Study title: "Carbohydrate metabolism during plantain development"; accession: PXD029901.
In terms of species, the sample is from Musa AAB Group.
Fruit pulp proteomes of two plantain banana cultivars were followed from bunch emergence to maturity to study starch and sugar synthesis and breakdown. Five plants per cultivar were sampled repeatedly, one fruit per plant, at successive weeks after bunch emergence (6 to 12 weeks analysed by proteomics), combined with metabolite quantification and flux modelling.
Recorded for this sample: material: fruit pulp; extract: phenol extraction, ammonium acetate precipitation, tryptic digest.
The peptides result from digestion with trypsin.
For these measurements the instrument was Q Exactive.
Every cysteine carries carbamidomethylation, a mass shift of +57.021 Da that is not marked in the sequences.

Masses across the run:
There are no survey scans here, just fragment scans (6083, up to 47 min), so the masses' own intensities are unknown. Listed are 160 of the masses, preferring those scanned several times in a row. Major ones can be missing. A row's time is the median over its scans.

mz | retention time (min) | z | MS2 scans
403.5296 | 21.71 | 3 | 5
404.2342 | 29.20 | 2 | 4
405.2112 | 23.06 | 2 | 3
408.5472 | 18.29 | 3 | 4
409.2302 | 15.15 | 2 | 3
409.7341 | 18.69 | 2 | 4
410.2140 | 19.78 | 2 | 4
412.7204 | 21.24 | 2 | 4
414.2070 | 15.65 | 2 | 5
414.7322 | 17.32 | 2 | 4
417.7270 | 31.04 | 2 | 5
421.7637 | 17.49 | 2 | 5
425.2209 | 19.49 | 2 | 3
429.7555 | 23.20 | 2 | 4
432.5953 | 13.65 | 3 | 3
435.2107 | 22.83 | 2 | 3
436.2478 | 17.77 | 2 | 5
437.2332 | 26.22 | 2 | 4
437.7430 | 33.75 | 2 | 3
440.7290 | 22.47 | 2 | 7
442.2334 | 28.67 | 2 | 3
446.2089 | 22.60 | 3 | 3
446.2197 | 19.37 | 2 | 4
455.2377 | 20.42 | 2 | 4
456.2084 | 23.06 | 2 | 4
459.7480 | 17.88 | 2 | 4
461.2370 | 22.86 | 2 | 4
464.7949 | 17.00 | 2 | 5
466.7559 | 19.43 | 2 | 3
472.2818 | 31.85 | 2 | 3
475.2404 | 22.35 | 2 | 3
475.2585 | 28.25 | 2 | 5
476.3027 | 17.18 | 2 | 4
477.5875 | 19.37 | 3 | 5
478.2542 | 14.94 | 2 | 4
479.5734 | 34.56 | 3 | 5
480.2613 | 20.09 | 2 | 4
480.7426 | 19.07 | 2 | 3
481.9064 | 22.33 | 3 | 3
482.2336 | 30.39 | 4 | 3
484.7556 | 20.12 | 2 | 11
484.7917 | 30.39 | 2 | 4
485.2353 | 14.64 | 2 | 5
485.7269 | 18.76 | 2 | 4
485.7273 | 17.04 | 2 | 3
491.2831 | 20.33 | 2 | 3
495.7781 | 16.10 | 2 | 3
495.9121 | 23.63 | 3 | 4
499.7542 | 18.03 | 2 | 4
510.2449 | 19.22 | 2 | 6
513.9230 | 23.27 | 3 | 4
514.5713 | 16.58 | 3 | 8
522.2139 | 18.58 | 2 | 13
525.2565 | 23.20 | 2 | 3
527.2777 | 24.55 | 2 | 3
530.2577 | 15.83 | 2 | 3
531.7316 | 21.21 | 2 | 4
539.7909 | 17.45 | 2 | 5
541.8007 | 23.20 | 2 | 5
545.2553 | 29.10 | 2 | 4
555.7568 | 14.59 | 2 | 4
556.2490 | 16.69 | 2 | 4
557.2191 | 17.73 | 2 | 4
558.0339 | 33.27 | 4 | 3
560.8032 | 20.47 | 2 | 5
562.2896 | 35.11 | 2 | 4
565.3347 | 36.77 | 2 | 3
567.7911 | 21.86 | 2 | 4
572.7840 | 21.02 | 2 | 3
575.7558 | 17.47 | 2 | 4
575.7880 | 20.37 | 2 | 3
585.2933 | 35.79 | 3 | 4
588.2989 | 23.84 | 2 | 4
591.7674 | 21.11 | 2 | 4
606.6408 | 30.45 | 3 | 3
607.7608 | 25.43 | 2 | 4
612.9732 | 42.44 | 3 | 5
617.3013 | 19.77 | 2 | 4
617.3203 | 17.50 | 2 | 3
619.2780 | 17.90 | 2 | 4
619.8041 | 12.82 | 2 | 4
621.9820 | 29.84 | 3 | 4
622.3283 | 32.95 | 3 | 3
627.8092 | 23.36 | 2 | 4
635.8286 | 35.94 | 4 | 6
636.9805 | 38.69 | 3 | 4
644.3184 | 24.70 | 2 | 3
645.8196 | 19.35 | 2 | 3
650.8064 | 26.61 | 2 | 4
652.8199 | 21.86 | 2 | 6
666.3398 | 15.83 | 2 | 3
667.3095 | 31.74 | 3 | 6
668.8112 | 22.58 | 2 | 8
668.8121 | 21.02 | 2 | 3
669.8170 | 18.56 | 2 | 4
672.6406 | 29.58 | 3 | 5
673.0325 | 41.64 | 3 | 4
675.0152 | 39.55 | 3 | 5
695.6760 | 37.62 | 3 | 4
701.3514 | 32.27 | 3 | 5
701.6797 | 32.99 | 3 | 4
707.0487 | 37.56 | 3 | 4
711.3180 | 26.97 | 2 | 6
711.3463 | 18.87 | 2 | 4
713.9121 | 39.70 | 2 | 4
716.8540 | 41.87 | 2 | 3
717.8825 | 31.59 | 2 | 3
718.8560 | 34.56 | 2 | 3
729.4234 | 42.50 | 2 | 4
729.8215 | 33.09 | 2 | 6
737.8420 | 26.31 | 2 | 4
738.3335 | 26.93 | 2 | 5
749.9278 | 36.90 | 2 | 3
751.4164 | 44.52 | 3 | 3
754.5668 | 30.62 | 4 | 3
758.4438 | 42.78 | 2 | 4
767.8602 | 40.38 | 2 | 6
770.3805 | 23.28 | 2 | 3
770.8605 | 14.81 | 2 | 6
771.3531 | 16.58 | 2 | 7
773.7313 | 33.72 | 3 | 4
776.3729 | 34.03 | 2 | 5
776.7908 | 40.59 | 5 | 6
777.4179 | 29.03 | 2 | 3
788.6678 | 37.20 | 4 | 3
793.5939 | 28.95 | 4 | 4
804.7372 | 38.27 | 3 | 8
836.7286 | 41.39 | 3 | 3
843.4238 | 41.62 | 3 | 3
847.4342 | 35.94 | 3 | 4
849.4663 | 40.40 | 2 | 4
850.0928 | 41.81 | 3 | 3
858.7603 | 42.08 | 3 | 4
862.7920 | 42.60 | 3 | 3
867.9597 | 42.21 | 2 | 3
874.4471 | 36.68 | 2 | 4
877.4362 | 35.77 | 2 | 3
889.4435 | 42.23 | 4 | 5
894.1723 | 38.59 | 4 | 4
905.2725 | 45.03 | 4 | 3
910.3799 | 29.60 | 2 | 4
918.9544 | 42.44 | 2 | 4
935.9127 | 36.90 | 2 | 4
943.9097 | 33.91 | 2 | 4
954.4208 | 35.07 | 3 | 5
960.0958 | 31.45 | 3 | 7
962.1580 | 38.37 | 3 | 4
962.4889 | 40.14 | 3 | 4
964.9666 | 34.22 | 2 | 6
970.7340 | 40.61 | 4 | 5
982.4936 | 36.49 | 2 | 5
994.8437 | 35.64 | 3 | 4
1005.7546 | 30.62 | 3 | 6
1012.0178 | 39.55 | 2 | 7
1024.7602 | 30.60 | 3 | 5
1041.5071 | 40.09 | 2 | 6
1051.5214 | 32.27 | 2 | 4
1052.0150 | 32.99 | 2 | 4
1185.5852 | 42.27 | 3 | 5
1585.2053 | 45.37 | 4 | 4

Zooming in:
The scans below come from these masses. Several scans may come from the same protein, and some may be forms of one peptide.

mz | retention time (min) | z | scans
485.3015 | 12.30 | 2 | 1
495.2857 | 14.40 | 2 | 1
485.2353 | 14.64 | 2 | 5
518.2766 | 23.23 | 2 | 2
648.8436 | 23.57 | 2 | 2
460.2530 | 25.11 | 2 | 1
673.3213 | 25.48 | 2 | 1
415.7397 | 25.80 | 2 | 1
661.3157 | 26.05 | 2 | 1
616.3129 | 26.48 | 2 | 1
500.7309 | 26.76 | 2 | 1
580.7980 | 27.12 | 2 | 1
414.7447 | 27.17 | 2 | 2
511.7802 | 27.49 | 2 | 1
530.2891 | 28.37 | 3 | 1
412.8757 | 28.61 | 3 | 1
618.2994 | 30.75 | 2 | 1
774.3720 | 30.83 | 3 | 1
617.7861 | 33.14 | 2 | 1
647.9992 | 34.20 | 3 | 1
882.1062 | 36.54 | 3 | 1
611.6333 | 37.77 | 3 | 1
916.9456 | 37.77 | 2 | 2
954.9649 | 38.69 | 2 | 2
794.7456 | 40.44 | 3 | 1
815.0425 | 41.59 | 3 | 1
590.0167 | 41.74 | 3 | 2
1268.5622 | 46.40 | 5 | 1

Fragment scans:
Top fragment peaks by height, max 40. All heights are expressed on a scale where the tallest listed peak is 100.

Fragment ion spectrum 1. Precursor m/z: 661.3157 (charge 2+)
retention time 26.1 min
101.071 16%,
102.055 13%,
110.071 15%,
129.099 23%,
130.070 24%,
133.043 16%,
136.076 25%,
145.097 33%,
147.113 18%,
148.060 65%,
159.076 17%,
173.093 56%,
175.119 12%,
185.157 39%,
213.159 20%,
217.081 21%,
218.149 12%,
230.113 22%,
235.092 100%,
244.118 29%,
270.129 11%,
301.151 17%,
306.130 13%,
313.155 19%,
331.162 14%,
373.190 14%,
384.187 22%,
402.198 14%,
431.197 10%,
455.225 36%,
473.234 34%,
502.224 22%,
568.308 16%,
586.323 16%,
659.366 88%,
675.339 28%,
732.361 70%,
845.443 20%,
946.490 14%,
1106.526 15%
Interpreted peaks:
immonium Q: 101.071
immonium E: 102.055
a2: 145.097
y1: 148.060
internal AS: 159.076
b2: 173.093
y2-H2O: 217.081
internal TQ: 230.113
y2: 235.092
internal TQA: 301.151
y3: 306.130
b4-H2O: 313.155
b4: 331.162
b5-H2O: 384.187
b5: 402.198
b6-H2O: 455.225
b6: 473.234
b7-H2O: 568.308
b7: 586.323
Call: TAASAALSNTQASE [0.99]
Protein: Lachrymatory-factor synthase (A0A804JGV2, Musa acuminata)
Apparently also in the isolation window: IVCTIGPSTNTR [z=2] - y1 175.119, b2 213.159, b3 373.190, y6 675.339, y7 732.361, y8 845.443, y9 946.490, y10 1106.526

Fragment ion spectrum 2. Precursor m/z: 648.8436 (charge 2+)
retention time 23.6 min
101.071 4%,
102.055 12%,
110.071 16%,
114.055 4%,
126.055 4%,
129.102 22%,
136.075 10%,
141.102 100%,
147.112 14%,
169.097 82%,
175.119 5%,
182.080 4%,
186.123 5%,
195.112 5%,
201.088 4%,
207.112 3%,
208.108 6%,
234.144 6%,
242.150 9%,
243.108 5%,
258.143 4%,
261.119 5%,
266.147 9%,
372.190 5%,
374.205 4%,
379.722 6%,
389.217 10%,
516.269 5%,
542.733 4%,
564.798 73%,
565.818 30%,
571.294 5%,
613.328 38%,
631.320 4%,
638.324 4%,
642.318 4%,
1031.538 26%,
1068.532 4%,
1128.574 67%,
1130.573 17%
Interpreted peaks:
y1-H2O: 129.102
a2: 141.102
y1: 147.112
b2: 169.097
internal PP: 195.112
y2: 234.144
internal GLS: 258.143
b3: 266.147
y11++: 516.269
y12++: 564.798
y13++: 613.328
y11: 1031.538
y12: 1128.574
Call: APPPSASSPTGLSK [0.70]; alternatively PAPPSASSPTGLSK [0.20]
Protein: (wild Malaysian banana) hypothetical protein (GSMUA_289040.1, A0A804HQH8, Musa acuminata), if the peptide is right

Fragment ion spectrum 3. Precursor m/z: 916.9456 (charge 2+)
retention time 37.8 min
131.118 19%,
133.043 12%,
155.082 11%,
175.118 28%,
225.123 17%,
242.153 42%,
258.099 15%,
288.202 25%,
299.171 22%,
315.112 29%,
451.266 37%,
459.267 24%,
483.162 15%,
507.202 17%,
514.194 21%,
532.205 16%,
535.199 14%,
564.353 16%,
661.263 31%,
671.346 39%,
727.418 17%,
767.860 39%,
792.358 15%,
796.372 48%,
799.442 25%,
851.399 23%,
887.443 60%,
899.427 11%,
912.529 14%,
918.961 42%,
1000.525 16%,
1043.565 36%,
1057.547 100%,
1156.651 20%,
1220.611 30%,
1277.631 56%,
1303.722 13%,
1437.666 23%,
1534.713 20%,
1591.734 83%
Interpreted peaks:
immonium C(cam): 133.043
internal GP: 155.082
y1: 175.118
b2-NH3: 225.123
y2: 288.202
b3: 299.171
internal GPC: 315.112
y3: 451.266
internal PCGYG: 535.199
y4: 564.353
y5: 727.418
y12++: 767.860
y13++: 796.372
y6: 887.443
y7: 1000.525
y8: 1057.547
y9: 1220.611
y10: 1277.631
y11: 1437.666
y12: 1534.713
y13: 1591.734
Call: IQGPCGYGICYLYLR [0.99]
Protein: (wild Malaysian banana) hypothetical protein (GSMUA_152430.1, A0A804JD97, Musa acuminata)

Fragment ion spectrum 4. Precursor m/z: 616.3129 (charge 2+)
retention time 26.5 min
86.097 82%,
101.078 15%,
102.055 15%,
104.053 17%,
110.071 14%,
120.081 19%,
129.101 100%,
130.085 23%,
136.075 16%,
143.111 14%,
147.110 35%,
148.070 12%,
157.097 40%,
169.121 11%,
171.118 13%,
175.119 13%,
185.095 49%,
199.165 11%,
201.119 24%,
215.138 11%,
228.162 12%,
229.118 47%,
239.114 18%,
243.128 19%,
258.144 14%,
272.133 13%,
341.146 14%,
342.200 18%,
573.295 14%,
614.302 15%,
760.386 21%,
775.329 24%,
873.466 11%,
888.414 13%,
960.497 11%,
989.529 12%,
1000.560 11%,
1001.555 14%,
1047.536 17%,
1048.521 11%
Interpreted peaks:
immonium L/I: 86.097
immonium E: 102.055
y1-H2O: 129.101
y1-NH3: 130.085
y1: 147.110
a2: 157.097
b2: 185.095
y2-NH3: 258.144
b4-H2O: 341.146
y6: 760.386
y7: 873.466
y8: 960.497
y9: 1047.536
Call: SPSSIEQDIQK [0.99]
Protein: Glutathione peroxidase (GSMUA_259970.1, A0A804J207, Musa acuminata)

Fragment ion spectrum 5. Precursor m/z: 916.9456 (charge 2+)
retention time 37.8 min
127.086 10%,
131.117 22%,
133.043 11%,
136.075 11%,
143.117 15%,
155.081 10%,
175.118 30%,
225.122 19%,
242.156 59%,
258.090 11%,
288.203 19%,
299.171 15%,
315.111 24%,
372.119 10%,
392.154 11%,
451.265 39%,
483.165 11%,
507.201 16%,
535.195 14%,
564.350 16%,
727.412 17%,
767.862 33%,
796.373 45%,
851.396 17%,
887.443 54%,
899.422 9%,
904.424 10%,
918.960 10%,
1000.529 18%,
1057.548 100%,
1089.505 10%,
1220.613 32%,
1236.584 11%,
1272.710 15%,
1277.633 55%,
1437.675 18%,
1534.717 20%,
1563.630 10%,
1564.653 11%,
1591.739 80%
The same precursor as scan 3 and at about the same time. Shared peaks include scan 3's y8, y9, y10, y11, y12, y12++, y13 and y13++.
Interpreted peaks:
internal GP-CO: 127.086
immonium C(cam): 133.043
immonium Y: 136.075
internal GP: 155.081
y1: 175.118
b2-NH3: 225.122
internal PC: 258.090
y2: 288.203
b3: 299.171
internal GPC: 315.111
y3: 451.265
internal PCGYG: 535.195
y4: 564.350
y5: 727.412
y12++: 767.862
y13++: 796.373
y6: 887.443
y7: 1000.529
y8: 1057.548
y9: 1220.613
y10: 1277.633
y11: 1437.675
y12: 1534.717
y13: 1591.739
Call: IQGPCGYGICYLYLR [0.99]
Protein: (wild Malaysian banana) hypothetical protein (GSMUA_152430.1, A0A804JD97, Musa acuminata)

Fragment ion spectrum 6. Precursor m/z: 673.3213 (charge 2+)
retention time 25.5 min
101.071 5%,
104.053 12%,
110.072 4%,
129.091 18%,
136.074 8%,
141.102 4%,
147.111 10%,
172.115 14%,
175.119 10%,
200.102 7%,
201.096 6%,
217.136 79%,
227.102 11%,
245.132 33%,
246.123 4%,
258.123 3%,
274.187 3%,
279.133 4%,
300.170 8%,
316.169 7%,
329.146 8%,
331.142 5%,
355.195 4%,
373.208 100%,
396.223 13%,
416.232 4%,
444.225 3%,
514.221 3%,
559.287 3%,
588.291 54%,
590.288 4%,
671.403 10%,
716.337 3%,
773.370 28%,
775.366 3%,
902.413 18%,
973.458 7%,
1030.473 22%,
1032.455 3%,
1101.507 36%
Interpreted peaks:
immonium Q: 101.071
immonium M: 104.053
y1: 175.119
internal AGA: 200.102
a2: 217.136
b2: 245.132
y2: 274.187
b3: 316.169
internal AGAE: 329.146
a5: 416.232
b5: 444.225
y5: 588.291
y7: 773.370
y8: 902.413
y9: 973.458
y10: 1030.473
y11: 1101.507
Call: MIAGAEGQPGCVR [0.99]
Protein: Lachrymatory-factor synthase (A0A804JGV2, Musa acuminata)

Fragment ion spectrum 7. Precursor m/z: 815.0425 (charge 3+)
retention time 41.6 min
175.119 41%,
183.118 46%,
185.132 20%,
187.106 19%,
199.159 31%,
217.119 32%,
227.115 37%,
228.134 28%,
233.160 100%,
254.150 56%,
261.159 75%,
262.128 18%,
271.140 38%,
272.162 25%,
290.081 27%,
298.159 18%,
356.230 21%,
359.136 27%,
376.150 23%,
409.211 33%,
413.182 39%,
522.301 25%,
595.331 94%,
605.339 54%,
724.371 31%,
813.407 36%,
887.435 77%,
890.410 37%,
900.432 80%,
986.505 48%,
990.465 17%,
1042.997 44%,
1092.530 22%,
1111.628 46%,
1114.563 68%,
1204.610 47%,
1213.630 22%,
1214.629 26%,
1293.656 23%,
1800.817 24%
Interpreted peaks: nothing assigned
Call: not identified

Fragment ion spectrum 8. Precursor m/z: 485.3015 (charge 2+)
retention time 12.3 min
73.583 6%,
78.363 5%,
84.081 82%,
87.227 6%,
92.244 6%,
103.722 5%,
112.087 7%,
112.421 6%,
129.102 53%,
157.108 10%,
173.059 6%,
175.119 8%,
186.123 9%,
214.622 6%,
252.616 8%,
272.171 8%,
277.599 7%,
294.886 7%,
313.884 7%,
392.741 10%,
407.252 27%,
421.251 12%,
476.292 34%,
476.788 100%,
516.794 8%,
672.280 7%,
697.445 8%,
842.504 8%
Interpreted peaks:
immonium K-NH3: 84.081
immonium R-NH3: 112.087
y1-H2O: 157.108
y1: 175.119
b2: 186.123
y2: 272.171
y7++: 392.741
y8++: 421.251
prec-H2O++: 476.292
prec-NH3++: 476.788
y6: 697.445
Call: KGSAVVRPR [0.99]
Protein: 40S ribosomal protein S7 (GSMUA_222930.1, A0A8D6ZPW8, Musa acuminata)

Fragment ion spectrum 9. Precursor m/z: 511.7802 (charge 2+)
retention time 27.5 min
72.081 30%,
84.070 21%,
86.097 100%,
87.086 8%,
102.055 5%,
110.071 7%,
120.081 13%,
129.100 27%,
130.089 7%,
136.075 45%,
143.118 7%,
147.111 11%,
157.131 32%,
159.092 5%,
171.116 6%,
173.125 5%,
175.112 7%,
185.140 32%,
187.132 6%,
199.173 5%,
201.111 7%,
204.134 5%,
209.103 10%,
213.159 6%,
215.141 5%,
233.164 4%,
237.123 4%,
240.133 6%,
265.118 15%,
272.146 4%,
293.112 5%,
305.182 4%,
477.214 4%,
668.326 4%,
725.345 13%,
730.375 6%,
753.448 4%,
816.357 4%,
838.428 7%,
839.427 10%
Interpreted peaks:
immonium L/I: 86.097
immonium E: 102.055
immonium Y: 136.075
y1: 147.111
a2: 157.131
y3: 305.182
y6: 668.326
y7: 725.345
y8: 838.428
Call: LAIGYAEASK [0.99]
Protein: Alpha-mannosidase (GSMUA_334390.1, A0A804K1D4, Musa acuminata)

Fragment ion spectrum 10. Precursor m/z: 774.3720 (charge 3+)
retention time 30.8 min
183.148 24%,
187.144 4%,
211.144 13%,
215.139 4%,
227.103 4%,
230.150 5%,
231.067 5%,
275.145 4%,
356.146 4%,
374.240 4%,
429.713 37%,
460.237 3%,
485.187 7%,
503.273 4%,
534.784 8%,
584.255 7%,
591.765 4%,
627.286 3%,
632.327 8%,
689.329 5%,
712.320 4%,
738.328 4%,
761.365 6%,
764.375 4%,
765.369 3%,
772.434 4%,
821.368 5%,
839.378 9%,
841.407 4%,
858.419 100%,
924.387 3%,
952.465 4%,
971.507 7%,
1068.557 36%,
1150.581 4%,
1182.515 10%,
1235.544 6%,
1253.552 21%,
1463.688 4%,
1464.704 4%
Interpreted peaks: nothing assigned
Call: unidentified

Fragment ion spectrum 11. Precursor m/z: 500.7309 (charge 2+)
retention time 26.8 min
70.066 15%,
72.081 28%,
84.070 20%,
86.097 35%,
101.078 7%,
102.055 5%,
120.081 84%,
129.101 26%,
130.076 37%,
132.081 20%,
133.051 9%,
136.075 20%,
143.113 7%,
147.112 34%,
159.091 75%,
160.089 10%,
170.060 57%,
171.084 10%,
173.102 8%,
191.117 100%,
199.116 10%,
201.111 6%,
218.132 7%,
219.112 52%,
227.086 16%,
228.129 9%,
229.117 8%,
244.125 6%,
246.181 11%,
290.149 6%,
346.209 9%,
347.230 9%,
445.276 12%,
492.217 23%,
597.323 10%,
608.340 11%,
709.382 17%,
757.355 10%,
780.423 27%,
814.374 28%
Interpreted peaks: nothing assigned
Call: not identified
A peptide near this m/z would explain some peaks: AFATYVQAK [z=2] - y1 147.112, b2 219.112, b3 290.149, y3 346.209, y4 445.276, y5 608.340, y7 780.423

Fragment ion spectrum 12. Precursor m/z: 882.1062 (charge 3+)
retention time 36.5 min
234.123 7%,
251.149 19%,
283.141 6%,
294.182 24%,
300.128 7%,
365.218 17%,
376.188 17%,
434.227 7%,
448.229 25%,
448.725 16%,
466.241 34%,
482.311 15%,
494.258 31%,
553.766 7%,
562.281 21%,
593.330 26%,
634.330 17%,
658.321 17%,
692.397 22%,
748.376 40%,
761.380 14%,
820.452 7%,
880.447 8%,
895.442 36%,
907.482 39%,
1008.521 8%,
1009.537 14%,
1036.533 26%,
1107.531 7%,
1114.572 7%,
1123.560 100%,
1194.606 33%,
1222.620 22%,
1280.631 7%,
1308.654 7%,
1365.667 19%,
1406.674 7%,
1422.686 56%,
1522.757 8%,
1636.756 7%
Interpreted peaks:
b2: 251.149
internal PAN: 283.141
y2: 294.182
internal GGNA: 300.128
y3: 365.218
internal FLD: 376.188
b9++: 448.229
b5: 466.241
y4: 494.258
b11-NH3++: 553.766
b11++: 562.281
y5: 593.330
b7: 634.330
internal PANFLD: 658.321
y6: 692.397
b8: 748.376
b16++: 761.380
y7: 820.452
b9: 895.442
y8: 907.482
b10: 1008.521
y9: 1036.533
b11: 1123.560
y11: 1194.606
b12: 1222.620
y12: 1308.654
y13: 1365.667
y14: 1422.686
y16: 1636.756
Call: LHGGTPANFLDVGGNASESQVVEAFK [0.99]
Protein: Succinate--CoA ligase [ADP-forming] subunit beta, mitochondrial (GSMUA_348200.1, A0A8D6ZK89, Musa acuminata)

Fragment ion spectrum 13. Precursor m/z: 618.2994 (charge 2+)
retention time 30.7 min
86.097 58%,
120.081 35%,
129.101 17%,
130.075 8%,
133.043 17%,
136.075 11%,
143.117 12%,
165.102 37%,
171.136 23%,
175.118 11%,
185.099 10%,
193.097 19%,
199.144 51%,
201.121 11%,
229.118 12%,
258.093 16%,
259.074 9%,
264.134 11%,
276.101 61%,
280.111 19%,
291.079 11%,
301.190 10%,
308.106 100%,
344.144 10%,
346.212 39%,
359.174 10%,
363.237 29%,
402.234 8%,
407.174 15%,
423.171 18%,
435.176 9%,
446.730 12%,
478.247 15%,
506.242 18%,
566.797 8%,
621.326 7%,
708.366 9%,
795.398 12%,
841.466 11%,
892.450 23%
Interpreted peaks:
immonium L/I: 86.097
immonium F: 120.081
y1: 175.118
a2: 201.121
b2: 229.118
b3: 344.144
y8++: 446.730
y6: 708.366
y7: 795.398
y8: 892.450
Call: LDDPSSAVFER [0.99]
Protein: (wild Malaysian banana) hypothetical protein (GSMUA_152430.1, A0A804JD97, Musa acuminata)

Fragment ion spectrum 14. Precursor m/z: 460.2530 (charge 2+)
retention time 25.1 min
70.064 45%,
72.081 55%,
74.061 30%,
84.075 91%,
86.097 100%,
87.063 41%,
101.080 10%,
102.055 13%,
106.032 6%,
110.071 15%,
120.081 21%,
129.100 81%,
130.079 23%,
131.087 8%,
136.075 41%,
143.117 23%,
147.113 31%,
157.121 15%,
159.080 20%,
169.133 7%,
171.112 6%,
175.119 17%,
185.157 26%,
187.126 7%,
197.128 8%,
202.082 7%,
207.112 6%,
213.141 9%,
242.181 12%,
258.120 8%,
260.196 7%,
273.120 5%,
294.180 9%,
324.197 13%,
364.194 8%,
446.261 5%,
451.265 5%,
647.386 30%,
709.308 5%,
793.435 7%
Interpreted peaks:
immonium P: 70.064
immonium V: 72.081
a1: 74.061
immonium L/I: 86.097
immonium Y: 136.075
y1: 175.119
b3: 273.120
y5++: 324.197
y3: 451.265
y5: 647.386
Call: TGNPVYLR [0.85]; alternatively something else [0.15]
Protein: Ubiquitin carboxyl-terminal hydrolase (GSMUA_95590.1, A0A8D7EYD5, Musa acuminata)

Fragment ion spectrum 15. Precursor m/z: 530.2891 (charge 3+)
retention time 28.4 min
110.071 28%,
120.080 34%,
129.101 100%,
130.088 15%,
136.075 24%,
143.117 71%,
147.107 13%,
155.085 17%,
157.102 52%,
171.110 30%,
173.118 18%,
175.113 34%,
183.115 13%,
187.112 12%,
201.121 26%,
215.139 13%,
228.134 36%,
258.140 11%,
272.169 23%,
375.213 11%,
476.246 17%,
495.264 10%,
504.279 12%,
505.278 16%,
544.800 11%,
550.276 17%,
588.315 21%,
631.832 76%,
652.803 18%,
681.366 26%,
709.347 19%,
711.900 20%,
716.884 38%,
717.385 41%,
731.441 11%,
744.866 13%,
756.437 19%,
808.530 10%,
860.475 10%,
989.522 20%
Interpreted peaks:
a2: 129.101
b3: 228.134
y8++: 495.264
y4: 504.279
y9++: 544.800
y10++: 588.315
y11++: 631.832
y12++: 681.366
y13++: 716.884
y13++ 13C: 717.385
y6: 731.441
y7: 860.475
y8: 989.522
Call: GVAVSSVEEVKETVR [0.99]
Protein: Succinate--CoA ligase [ADP-forming] subunit beta, mitochondrial (GSMUA_348200.1, A0A8D6ZK89, Musa acuminata)

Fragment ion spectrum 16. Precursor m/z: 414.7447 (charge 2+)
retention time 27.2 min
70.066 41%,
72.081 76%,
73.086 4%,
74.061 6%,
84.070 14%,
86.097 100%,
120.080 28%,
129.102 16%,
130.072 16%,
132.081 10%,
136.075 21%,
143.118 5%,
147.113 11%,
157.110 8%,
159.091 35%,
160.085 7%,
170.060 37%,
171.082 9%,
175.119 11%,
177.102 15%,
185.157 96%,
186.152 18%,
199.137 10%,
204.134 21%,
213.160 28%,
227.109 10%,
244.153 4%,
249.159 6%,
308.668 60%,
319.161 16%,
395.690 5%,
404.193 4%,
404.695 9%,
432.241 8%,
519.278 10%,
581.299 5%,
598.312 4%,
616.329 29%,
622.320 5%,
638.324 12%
Interpreted peaks:
immonium P: 70.066
immonium V: 72.081
immonium V 13C: 73.086
immonium T: 74.061
immonium L/I: 86.097
y1-H2O: 129.102
y1: 147.113
y2: 204.134
b2: 213.160
y6++: 308.668
y3: 319.161
y6-H2O: 598.312
y6: 616.329
Call: VIVTPDGK [0.40]; alternatively something else [0.60]
Protein: Cysteine synthase (MUK42_25911, A0A9E7EFZ3, Musa troglodytarum), if the peptide is right

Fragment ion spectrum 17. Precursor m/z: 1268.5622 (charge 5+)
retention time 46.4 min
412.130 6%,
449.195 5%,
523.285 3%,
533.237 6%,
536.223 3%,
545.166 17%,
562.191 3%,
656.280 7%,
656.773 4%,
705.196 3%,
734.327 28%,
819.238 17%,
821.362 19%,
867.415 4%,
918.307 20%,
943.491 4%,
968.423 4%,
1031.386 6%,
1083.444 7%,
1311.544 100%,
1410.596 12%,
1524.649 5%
Interpreted peaks: nothing assigned
Call: no confident match

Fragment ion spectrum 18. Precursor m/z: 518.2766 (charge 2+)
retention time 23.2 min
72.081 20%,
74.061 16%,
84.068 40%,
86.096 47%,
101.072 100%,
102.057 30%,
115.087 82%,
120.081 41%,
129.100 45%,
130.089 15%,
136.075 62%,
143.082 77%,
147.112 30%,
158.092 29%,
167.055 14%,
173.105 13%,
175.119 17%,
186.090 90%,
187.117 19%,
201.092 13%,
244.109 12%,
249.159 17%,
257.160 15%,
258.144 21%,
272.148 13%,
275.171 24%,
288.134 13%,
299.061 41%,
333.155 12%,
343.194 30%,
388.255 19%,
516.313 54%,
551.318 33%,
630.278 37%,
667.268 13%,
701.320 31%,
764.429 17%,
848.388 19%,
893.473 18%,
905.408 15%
Interpreted peaks:
immonium V: 72.081
immonium L/I: 86.096
immonium Q: 101.072
a2: 115.087
immonium Y: 136.075
b2: 143.082
y1: 147.112
y2-H2O: 257.160
y2-NH3: 258.144
y2: 275.171
y3: 388.255
y4: 551.318
y6: 764.429
y7: 893.473
Call: AAENVYIQK [0.99]
Protein: (wild Malaysian banana) hypothetical protein (GSMUA_15560.1, A0A804L661, Musa acuminata)

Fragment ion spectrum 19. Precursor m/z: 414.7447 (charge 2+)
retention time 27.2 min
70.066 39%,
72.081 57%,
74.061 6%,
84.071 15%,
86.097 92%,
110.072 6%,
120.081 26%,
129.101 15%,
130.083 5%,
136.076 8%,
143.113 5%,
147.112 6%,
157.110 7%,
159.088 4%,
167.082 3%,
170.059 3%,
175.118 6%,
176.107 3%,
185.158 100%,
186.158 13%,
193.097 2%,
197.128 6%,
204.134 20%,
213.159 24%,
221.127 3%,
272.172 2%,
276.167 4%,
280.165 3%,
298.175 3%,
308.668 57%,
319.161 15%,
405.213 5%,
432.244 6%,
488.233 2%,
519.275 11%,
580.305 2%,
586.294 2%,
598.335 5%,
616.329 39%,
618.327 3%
Interpreted peaks:
immonium P: 70.066
immonium V: 72.081
immonium T: 74.061
immonium L/I: 86.097
y1-H2O: 129.101
y1: 147.112
y2: 204.134
b2: 213.159
internal VTP-H2O: 280.165
internal VTP: 298.175
y6++: 308.668
y3: 319.161
y6: 616.329
Call: VIVTPDGK [0.35]; alternatively something else [0.65]
Protein: Cysteine synthase (MUK42_25911, A0A9E7EFZ3, Musa troglodytarum), if the peptide is right

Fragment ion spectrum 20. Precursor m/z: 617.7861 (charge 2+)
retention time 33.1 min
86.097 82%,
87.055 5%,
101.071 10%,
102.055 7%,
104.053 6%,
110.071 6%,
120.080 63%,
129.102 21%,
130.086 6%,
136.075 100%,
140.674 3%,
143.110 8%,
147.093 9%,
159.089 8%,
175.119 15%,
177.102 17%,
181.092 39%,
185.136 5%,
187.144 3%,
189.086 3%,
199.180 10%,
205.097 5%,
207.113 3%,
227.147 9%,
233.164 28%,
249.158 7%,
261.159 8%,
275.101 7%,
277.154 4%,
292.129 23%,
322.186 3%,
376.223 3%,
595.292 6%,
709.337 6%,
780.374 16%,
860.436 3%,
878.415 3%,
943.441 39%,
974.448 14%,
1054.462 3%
Interpreted peaks:
immonium N: 87.055
immonium Q: 101.071
immonium F: 120.080
immonium Y: 136.075
y1: 175.119
b2-NH3: 275.101
b2: 292.129
y2: 322.186
y4: 595.292
y5: 709.337
y6: 780.374
y7: 943.441
y8-NH3: 1054.462
Call: YQYANSWFR [0.99]
Protein: Alpha-mannosidase (GSMUA_334390.1, A0A804K1D4, Musa acuminata)

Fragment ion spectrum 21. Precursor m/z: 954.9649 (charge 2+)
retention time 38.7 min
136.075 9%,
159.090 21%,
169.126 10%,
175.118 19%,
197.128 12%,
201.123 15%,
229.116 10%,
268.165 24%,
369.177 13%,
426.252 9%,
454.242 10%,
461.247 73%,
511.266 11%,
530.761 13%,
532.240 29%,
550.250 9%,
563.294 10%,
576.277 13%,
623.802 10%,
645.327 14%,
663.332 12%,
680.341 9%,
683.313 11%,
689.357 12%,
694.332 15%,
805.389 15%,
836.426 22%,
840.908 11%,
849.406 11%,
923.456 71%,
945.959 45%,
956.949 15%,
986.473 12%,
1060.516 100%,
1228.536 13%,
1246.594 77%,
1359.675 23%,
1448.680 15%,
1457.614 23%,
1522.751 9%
Interpreted peaks: nothing assigned
Call: not identified

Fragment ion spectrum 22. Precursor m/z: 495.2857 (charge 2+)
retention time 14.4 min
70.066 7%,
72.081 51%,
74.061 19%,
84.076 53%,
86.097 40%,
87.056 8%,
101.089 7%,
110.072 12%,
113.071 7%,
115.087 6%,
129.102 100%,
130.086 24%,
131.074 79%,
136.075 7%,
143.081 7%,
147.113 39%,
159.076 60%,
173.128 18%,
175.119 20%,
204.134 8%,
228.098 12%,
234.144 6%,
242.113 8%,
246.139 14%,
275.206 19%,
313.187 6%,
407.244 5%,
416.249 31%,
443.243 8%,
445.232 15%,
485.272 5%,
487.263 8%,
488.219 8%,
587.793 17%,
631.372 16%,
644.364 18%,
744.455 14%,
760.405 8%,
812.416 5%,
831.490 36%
Interpreted peaks:
immonium V: 72.081
immonium L/I: 86.097
y1-H2O: 129.102
y1-NH3: 130.086
y1: 147.113
b2: 159.076
b3-H2O: 228.098
y2: 275.206
y7-H2O++: 407.244
y7++: 416.249
internal EQVK: 485.272
y5: 631.372
y6: 744.455
y7: 831.490
Call: SASIEQVKK [0.99]
Protein: Succinate--CoA ligase [ADP-forming] subunit beta, mitochondrial (GSMUA_348200.1, A0A8D6ZK89, Musa acuminata)

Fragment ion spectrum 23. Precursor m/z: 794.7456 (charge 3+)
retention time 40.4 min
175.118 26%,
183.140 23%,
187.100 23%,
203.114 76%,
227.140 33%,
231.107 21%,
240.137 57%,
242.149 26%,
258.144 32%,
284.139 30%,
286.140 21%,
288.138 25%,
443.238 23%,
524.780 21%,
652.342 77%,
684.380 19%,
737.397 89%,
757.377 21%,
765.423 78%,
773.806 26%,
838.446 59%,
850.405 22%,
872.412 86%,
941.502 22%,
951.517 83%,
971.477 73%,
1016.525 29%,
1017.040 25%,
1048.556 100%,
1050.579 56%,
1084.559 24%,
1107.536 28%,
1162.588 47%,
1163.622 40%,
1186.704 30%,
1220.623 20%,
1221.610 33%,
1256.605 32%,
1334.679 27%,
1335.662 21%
Interpreted peaks:
y1: 175.118
b3-H2O: 240.137
b3: 258.144
y8++: 524.780
y5: 652.342
y6: 765.423
y8: 1048.556
b10: 1107.536
y9: 1162.588
b11: 1220.623
b12: 1334.679
Call: GSILDEVHQQINPWIYQVSR [0.90]
Protein: a variant or close relative of Alpha-mannosidase (GSMUA_334390.1, A0A804K1D4, Musa acuminata)

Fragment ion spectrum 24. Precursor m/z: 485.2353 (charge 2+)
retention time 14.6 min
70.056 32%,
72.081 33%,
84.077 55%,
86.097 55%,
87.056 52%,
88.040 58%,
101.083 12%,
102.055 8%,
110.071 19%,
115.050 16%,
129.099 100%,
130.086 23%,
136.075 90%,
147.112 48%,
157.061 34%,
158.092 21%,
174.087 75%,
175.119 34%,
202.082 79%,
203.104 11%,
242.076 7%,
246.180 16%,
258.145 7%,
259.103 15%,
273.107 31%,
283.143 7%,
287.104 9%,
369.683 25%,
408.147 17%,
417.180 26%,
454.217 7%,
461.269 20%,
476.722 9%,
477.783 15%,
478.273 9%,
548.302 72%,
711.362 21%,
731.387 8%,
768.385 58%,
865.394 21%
Interpreted peaks: nothing assigned
Call: unknown

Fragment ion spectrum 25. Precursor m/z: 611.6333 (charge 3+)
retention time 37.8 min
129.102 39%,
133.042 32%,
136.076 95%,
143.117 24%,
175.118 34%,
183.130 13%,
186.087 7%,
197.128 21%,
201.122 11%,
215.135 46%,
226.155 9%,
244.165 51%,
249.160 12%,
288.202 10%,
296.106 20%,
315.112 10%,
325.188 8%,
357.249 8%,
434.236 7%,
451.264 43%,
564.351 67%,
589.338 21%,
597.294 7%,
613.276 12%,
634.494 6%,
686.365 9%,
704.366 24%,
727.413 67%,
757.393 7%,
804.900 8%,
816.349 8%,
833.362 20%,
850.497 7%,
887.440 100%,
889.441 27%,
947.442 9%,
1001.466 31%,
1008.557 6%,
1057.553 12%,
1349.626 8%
Same neutral mass as scan 3, at another charge and at about the same time. The peaks in common include that scan's y1, y2, y3, y4, y5, y6 and y8.
Interpreted peaks:
immonium C(cam): 133.042
immonium Y: 136.076
y1: 175.118
internal QG: 186.087
y2: 288.202
internal GPC: 315.112
y3-NH3: 434.236
y3: 451.264
y4: 564.351
b6: 613.276
y5: 727.413
b8-NH3: 816.349
b8: 833.362
y6: 887.440
y8: 1057.553
Call: IQGPCGYGICYLYLR [0.99]
Protein: (wild Malaysian banana) hypothetical protein (GSMUA_152430.1, A0A804JD97, Musa acuminata)

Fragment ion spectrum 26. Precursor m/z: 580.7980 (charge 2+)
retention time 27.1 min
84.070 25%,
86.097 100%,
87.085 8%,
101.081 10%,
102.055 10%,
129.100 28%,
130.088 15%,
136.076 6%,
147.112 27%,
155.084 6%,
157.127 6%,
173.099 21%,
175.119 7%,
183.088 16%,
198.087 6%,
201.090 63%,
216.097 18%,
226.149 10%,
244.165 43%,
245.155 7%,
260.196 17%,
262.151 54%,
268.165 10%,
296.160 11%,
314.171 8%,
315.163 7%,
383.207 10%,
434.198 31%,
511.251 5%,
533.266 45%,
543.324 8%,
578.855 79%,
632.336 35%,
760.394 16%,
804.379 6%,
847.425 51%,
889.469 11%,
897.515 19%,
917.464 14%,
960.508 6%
Interpreted peaks:
immonium L/I: 86.097
a1: 102.055
y1: 175.119
internal SQ-H2O: 198.087
internal SQ: 216.097
y2: 262.151
b3-H2O: 296.160
b3: 314.171
y4: 434.198
b5-H2O: 511.251
y5: 533.266
y6: 632.336
y7: 760.394
y8: 847.425
y9: 960.508
Call: EAISQVVGDSR [0.99]
Protein: (wild Malaysian banana) hypothetical protein (GSMUA_108630.1, A0A804IKI9, Musa acuminata)

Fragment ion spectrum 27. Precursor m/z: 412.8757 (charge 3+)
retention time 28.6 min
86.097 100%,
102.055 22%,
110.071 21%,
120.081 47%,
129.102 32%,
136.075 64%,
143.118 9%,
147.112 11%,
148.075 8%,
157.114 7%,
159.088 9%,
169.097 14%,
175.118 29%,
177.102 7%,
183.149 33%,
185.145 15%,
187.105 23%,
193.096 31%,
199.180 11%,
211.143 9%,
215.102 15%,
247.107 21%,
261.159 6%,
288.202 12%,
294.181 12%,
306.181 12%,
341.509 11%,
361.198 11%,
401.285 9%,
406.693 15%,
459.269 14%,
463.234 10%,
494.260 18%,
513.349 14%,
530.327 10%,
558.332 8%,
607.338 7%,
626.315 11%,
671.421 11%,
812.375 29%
Interpreted peaks:
immonium L/I: 86.097
immonium E: 102.055
immonium H: 110.071
y1: 175.118
a2: 187.105
b2: 215.102
y9+++: 341.509
y2: 361.198
y7++: 406.693
y8++: 463.234
y5: 626.315
y7: 812.375
Call: VDPLGEGAHWR [0.99]
Protein: Alpha-mannosidase (GSMUA_334390.1, A0A804K1D4, Musa acuminata)

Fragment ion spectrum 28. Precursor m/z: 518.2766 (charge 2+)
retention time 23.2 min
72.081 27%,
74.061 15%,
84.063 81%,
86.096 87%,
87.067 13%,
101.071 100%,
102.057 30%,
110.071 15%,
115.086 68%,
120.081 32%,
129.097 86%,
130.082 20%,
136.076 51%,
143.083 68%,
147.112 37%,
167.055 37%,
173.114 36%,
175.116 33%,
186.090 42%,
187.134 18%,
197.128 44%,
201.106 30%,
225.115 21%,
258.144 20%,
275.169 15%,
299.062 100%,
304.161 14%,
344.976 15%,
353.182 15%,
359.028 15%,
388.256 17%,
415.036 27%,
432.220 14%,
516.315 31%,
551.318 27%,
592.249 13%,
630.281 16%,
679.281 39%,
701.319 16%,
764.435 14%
Same precursor as scan 18 and at about the same time. The peaks in common include that scan's b2, y1, y2, y3, y4 and y6.
Interpreted peaks:
immonium V: 72.081
immonium L/I: 86.096
immonium Q: 101.071
a2: 115.086
immonium Y: 136.076
b2: 143.083
y1: 147.112
y2-NH3: 258.144
y2: 275.169
y3: 388.256
y4: 551.318
b6-H2O: 630.281
y6: 764.435
Call: AAENVYIQK [0.99]
Protein: (wild Malaysian banana) hypothetical protein (GSMUA_15560.1, A0A804L661, Musa acuminata)

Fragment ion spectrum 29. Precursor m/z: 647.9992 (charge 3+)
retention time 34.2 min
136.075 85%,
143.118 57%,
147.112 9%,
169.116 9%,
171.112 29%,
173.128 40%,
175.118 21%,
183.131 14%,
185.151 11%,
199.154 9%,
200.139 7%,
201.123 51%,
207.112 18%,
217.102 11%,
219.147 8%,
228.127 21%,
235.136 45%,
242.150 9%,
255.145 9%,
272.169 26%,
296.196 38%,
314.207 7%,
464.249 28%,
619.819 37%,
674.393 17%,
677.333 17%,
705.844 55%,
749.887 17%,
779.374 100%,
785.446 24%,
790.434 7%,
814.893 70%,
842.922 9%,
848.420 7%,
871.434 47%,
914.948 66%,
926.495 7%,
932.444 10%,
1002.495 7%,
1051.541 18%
Interpreted peaks:
immonium Y: 136.075
a2: 173.128
y1: 175.118
b2: 201.123
y2-NH3: 255.145
y2: 272.169
b3-H2O: 296.196
b3: 314.207
y10++: 619.819
y11++: 677.333
y12++: 705.844
y13++: 779.374
y14++: 814.893
y7: 848.420
y15++: 871.434
y16++: 914.948
Call: ISLAFGDAYRNEVYAPR [0.99]
Protein: (wild Malaysian banana) hypothetical protein (GSMUA_152430.1, A0A804JD97, Musa acuminata)

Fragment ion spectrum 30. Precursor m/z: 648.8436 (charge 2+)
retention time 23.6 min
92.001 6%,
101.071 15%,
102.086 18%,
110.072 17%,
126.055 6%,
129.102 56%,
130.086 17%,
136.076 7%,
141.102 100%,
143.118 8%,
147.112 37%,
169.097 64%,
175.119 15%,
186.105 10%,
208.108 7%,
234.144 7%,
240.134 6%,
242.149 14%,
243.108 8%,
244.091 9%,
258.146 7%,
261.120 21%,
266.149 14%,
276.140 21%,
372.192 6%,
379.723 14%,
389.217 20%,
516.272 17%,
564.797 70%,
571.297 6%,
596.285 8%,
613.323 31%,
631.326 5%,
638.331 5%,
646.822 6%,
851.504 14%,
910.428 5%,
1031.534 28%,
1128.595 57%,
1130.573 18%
Interpreted peaks:
y1-H2O: 129.102
y1-NH3: 130.086
a2: 141.102
y1: 147.112
b2: 169.097
y2: 234.144
internal GLS-H2O: 240.134
internal GLS: 258.146
b3: 266.149
y11++: 516.272
y12++: 564.797
y13++: 613.323
y11: 1031.534
y12: 1128.595
Call: APPPSASSPTGLSK [0.65]; alternatively PAPPSASSPTGLSK [0.25]
Protein: (wild Malaysian banana) hypothetical protein (GSMUA_289040.1, A0A804HQH8, Musa acuminata), if the peptide is right

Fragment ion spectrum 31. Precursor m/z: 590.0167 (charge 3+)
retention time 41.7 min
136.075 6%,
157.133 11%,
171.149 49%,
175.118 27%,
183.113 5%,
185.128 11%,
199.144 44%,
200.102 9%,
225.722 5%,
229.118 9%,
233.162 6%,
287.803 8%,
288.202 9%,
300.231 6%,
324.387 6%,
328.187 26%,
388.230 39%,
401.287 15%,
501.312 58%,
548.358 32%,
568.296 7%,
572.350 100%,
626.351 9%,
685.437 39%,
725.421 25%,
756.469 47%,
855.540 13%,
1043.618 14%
Interpreted peaks:
internal AL-CO: 157.133
a2: 171.149
y1: 175.118
internal AL: 185.128
b2: 199.144
internal AQ: 200.102
internal VE: 229.118
b3: 328.187
y3: 388.230
y4: 501.312
y5: 572.350
b6: 626.351
y6: 685.437
b7: 725.421
y7: 756.469
y8: 855.540
y10: 1043.618
Call: VVEVAQVTSVALALVNR [0.99]
Protein: (wild Malaysian banana) hypothetical protein (GSMUA_345730.1, A0A804K5S1, Musa acuminata)

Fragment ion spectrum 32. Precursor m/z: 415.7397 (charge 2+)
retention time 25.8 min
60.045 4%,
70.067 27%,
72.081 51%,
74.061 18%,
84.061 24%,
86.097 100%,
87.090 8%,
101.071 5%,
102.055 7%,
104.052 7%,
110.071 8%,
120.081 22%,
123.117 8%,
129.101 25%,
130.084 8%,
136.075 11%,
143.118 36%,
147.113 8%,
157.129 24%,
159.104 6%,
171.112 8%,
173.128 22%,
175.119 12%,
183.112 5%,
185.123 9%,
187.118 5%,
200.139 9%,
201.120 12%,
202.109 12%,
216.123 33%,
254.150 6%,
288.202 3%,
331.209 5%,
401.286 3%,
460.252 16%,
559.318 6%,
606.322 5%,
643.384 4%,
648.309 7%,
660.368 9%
Interpreted peaks:
immonium V: 72.081
immonium T: 74.061
immonium L/I: 86.097
immonium E: 102.055
a2: 143.118
b2: 171.112
y1: 175.119
b3-H2O: 254.150
y3: 331.209
y4: 460.252
y5: 559.318
y6: 660.368
Call: GITVEVGR [0.99]
Protein: Eukaryotic peptide chain release factor GTP-binding subunit (GSMUA_210700.1, A0A804I9L7, Musa acuminata)

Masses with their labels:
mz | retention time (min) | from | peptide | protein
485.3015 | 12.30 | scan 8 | KGSAVVRPR | 40S ribosomal protein S7 (A0A8D6ZPW8)
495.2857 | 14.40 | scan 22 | SASIEQVKK | Succinate--CoA ligase [ADP-forming] subunit beta, mitochondrial (A0A8D6ZK89)
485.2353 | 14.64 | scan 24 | unlabelled | -
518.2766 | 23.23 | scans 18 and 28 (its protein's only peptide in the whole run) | AAENVYIQK | (wild Malaysian banana) hypothetical protein (A0A804L661) (rests on one peptide)
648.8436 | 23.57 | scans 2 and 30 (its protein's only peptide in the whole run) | APPPSASSPTGLSK (uncertain) | (wild Malaysian banana) hypothetical protein (A0A804HQH8), if the peptide is right (rests on one peptide)
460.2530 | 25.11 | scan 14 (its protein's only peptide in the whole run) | TGNPVYLR | Ubiquitin carboxyl-terminal hydrolase (A0A8D7EYD5) (rests on one peptide)
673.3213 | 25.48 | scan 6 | MIAGAEGQPGCVR | Lachrymatory-factor synthase (A0A804JGV2)
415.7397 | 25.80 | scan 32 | GITVEVGR | Eukaryotic peptide chain release factor GTP-binding subunit (A0A804I9L7)
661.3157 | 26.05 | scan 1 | TAASAALSNTQASE | Lachrymatory-factor synthase (A0A804JGV2)
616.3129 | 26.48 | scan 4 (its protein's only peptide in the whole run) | SPSSIEQDIQK | Glutathione peroxidase (A0A804J207) (rests on one peptide)
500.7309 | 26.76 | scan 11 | unlabelled | -
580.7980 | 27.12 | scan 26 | EAISQVVGDSR | (wild Malaysian banana) hypothetical protein (A0A804IKI9)
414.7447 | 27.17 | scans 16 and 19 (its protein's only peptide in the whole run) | VIVTPDGK (only a guess) | Cysteine synthase (A0A9E7EFZ3), if the peptide is right (rests on one peptide)
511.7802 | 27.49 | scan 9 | LAIGYAEASK | Alpha-mannosidase (A0A804K1D4)
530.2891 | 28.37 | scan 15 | GVAVSSVEEVKETVR | Succinate--CoA ligase [ADP-forming] subunit beta, mitochondrial (A0A8D6ZK89)
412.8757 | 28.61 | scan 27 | VDPLGEGAHWR | Alpha-mannosidase (A0A804K1D4)
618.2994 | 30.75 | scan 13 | LDDPSSAVFER | (wild Malaysian banana) hypothetical protein (A0A804JD97)
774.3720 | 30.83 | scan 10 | unlabelled | -
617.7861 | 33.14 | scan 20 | YQYANSWFR | Alpha-mannosidase (A0A804K1D4)
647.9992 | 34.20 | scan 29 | ISLAFGDAYRNEVYAPR | (wild Malaysian banana) hypothetical protein (A0A804JD97)
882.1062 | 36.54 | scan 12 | LHGGTPANFLDVGGNASESQVVEAFK | Succinate--CoA ligase [ADP-forming] subunit beta, mitochondrial (A0A8D6ZK89)
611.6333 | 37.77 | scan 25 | IQGPCGYGICYLYLR | (wild Malaysian banana) hypothetical protein (A0A804JD97)
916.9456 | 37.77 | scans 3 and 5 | IQGPCGYGICYLYLR | (wild Malaysian banana) hypothetical protein (A0A804JD97)
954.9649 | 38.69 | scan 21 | unlabelled | -
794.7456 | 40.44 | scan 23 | GSILDEVHQQINPWIYQVSR | a variant or close relative of Alpha-mannosidase (A0A804K1D4)
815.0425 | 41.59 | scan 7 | unlabelled | -
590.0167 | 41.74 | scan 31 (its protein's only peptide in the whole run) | VVEVAQVTSVALALVNR | (wild Malaysian banana) hypothetical protein (A0A804K5S1) (rests on one peptide)
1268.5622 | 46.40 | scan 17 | unlabelled | -

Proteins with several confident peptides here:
- Scans 1 and 6: 2 peptides of Lachrymatory-factor synthase (A0A804JGV2, Musa acuminata). These scans cover residues 46-58 and 159-172 of its 172 residues.
- Scans 3, 5, 13, 25 and 29: 3 peptides of (wild Malaysian banana) hypothetical protein (GSMUA_152430.1, A0A804JD97, Musa acuminata). These scans cover residues 71-98 and 106-120 of its 174 residues.
- Scans 9, 20, 23 and 27: 4 peptides of Alpha-mannosidase (GSMUA_334390.1, A0A804K1D4, Musa acuminata) or of its close relatives.
- Scans 12, 15 and 22: 3 peptides of Succinate--CoA ligase [ADP-forming] subunit beta, mitochondrial (GSMUA_348200.1, A0A8D6ZK89, Musa acuminata). These scans cover residues 49-63, 210-218 and 313-338 of its 422 residues.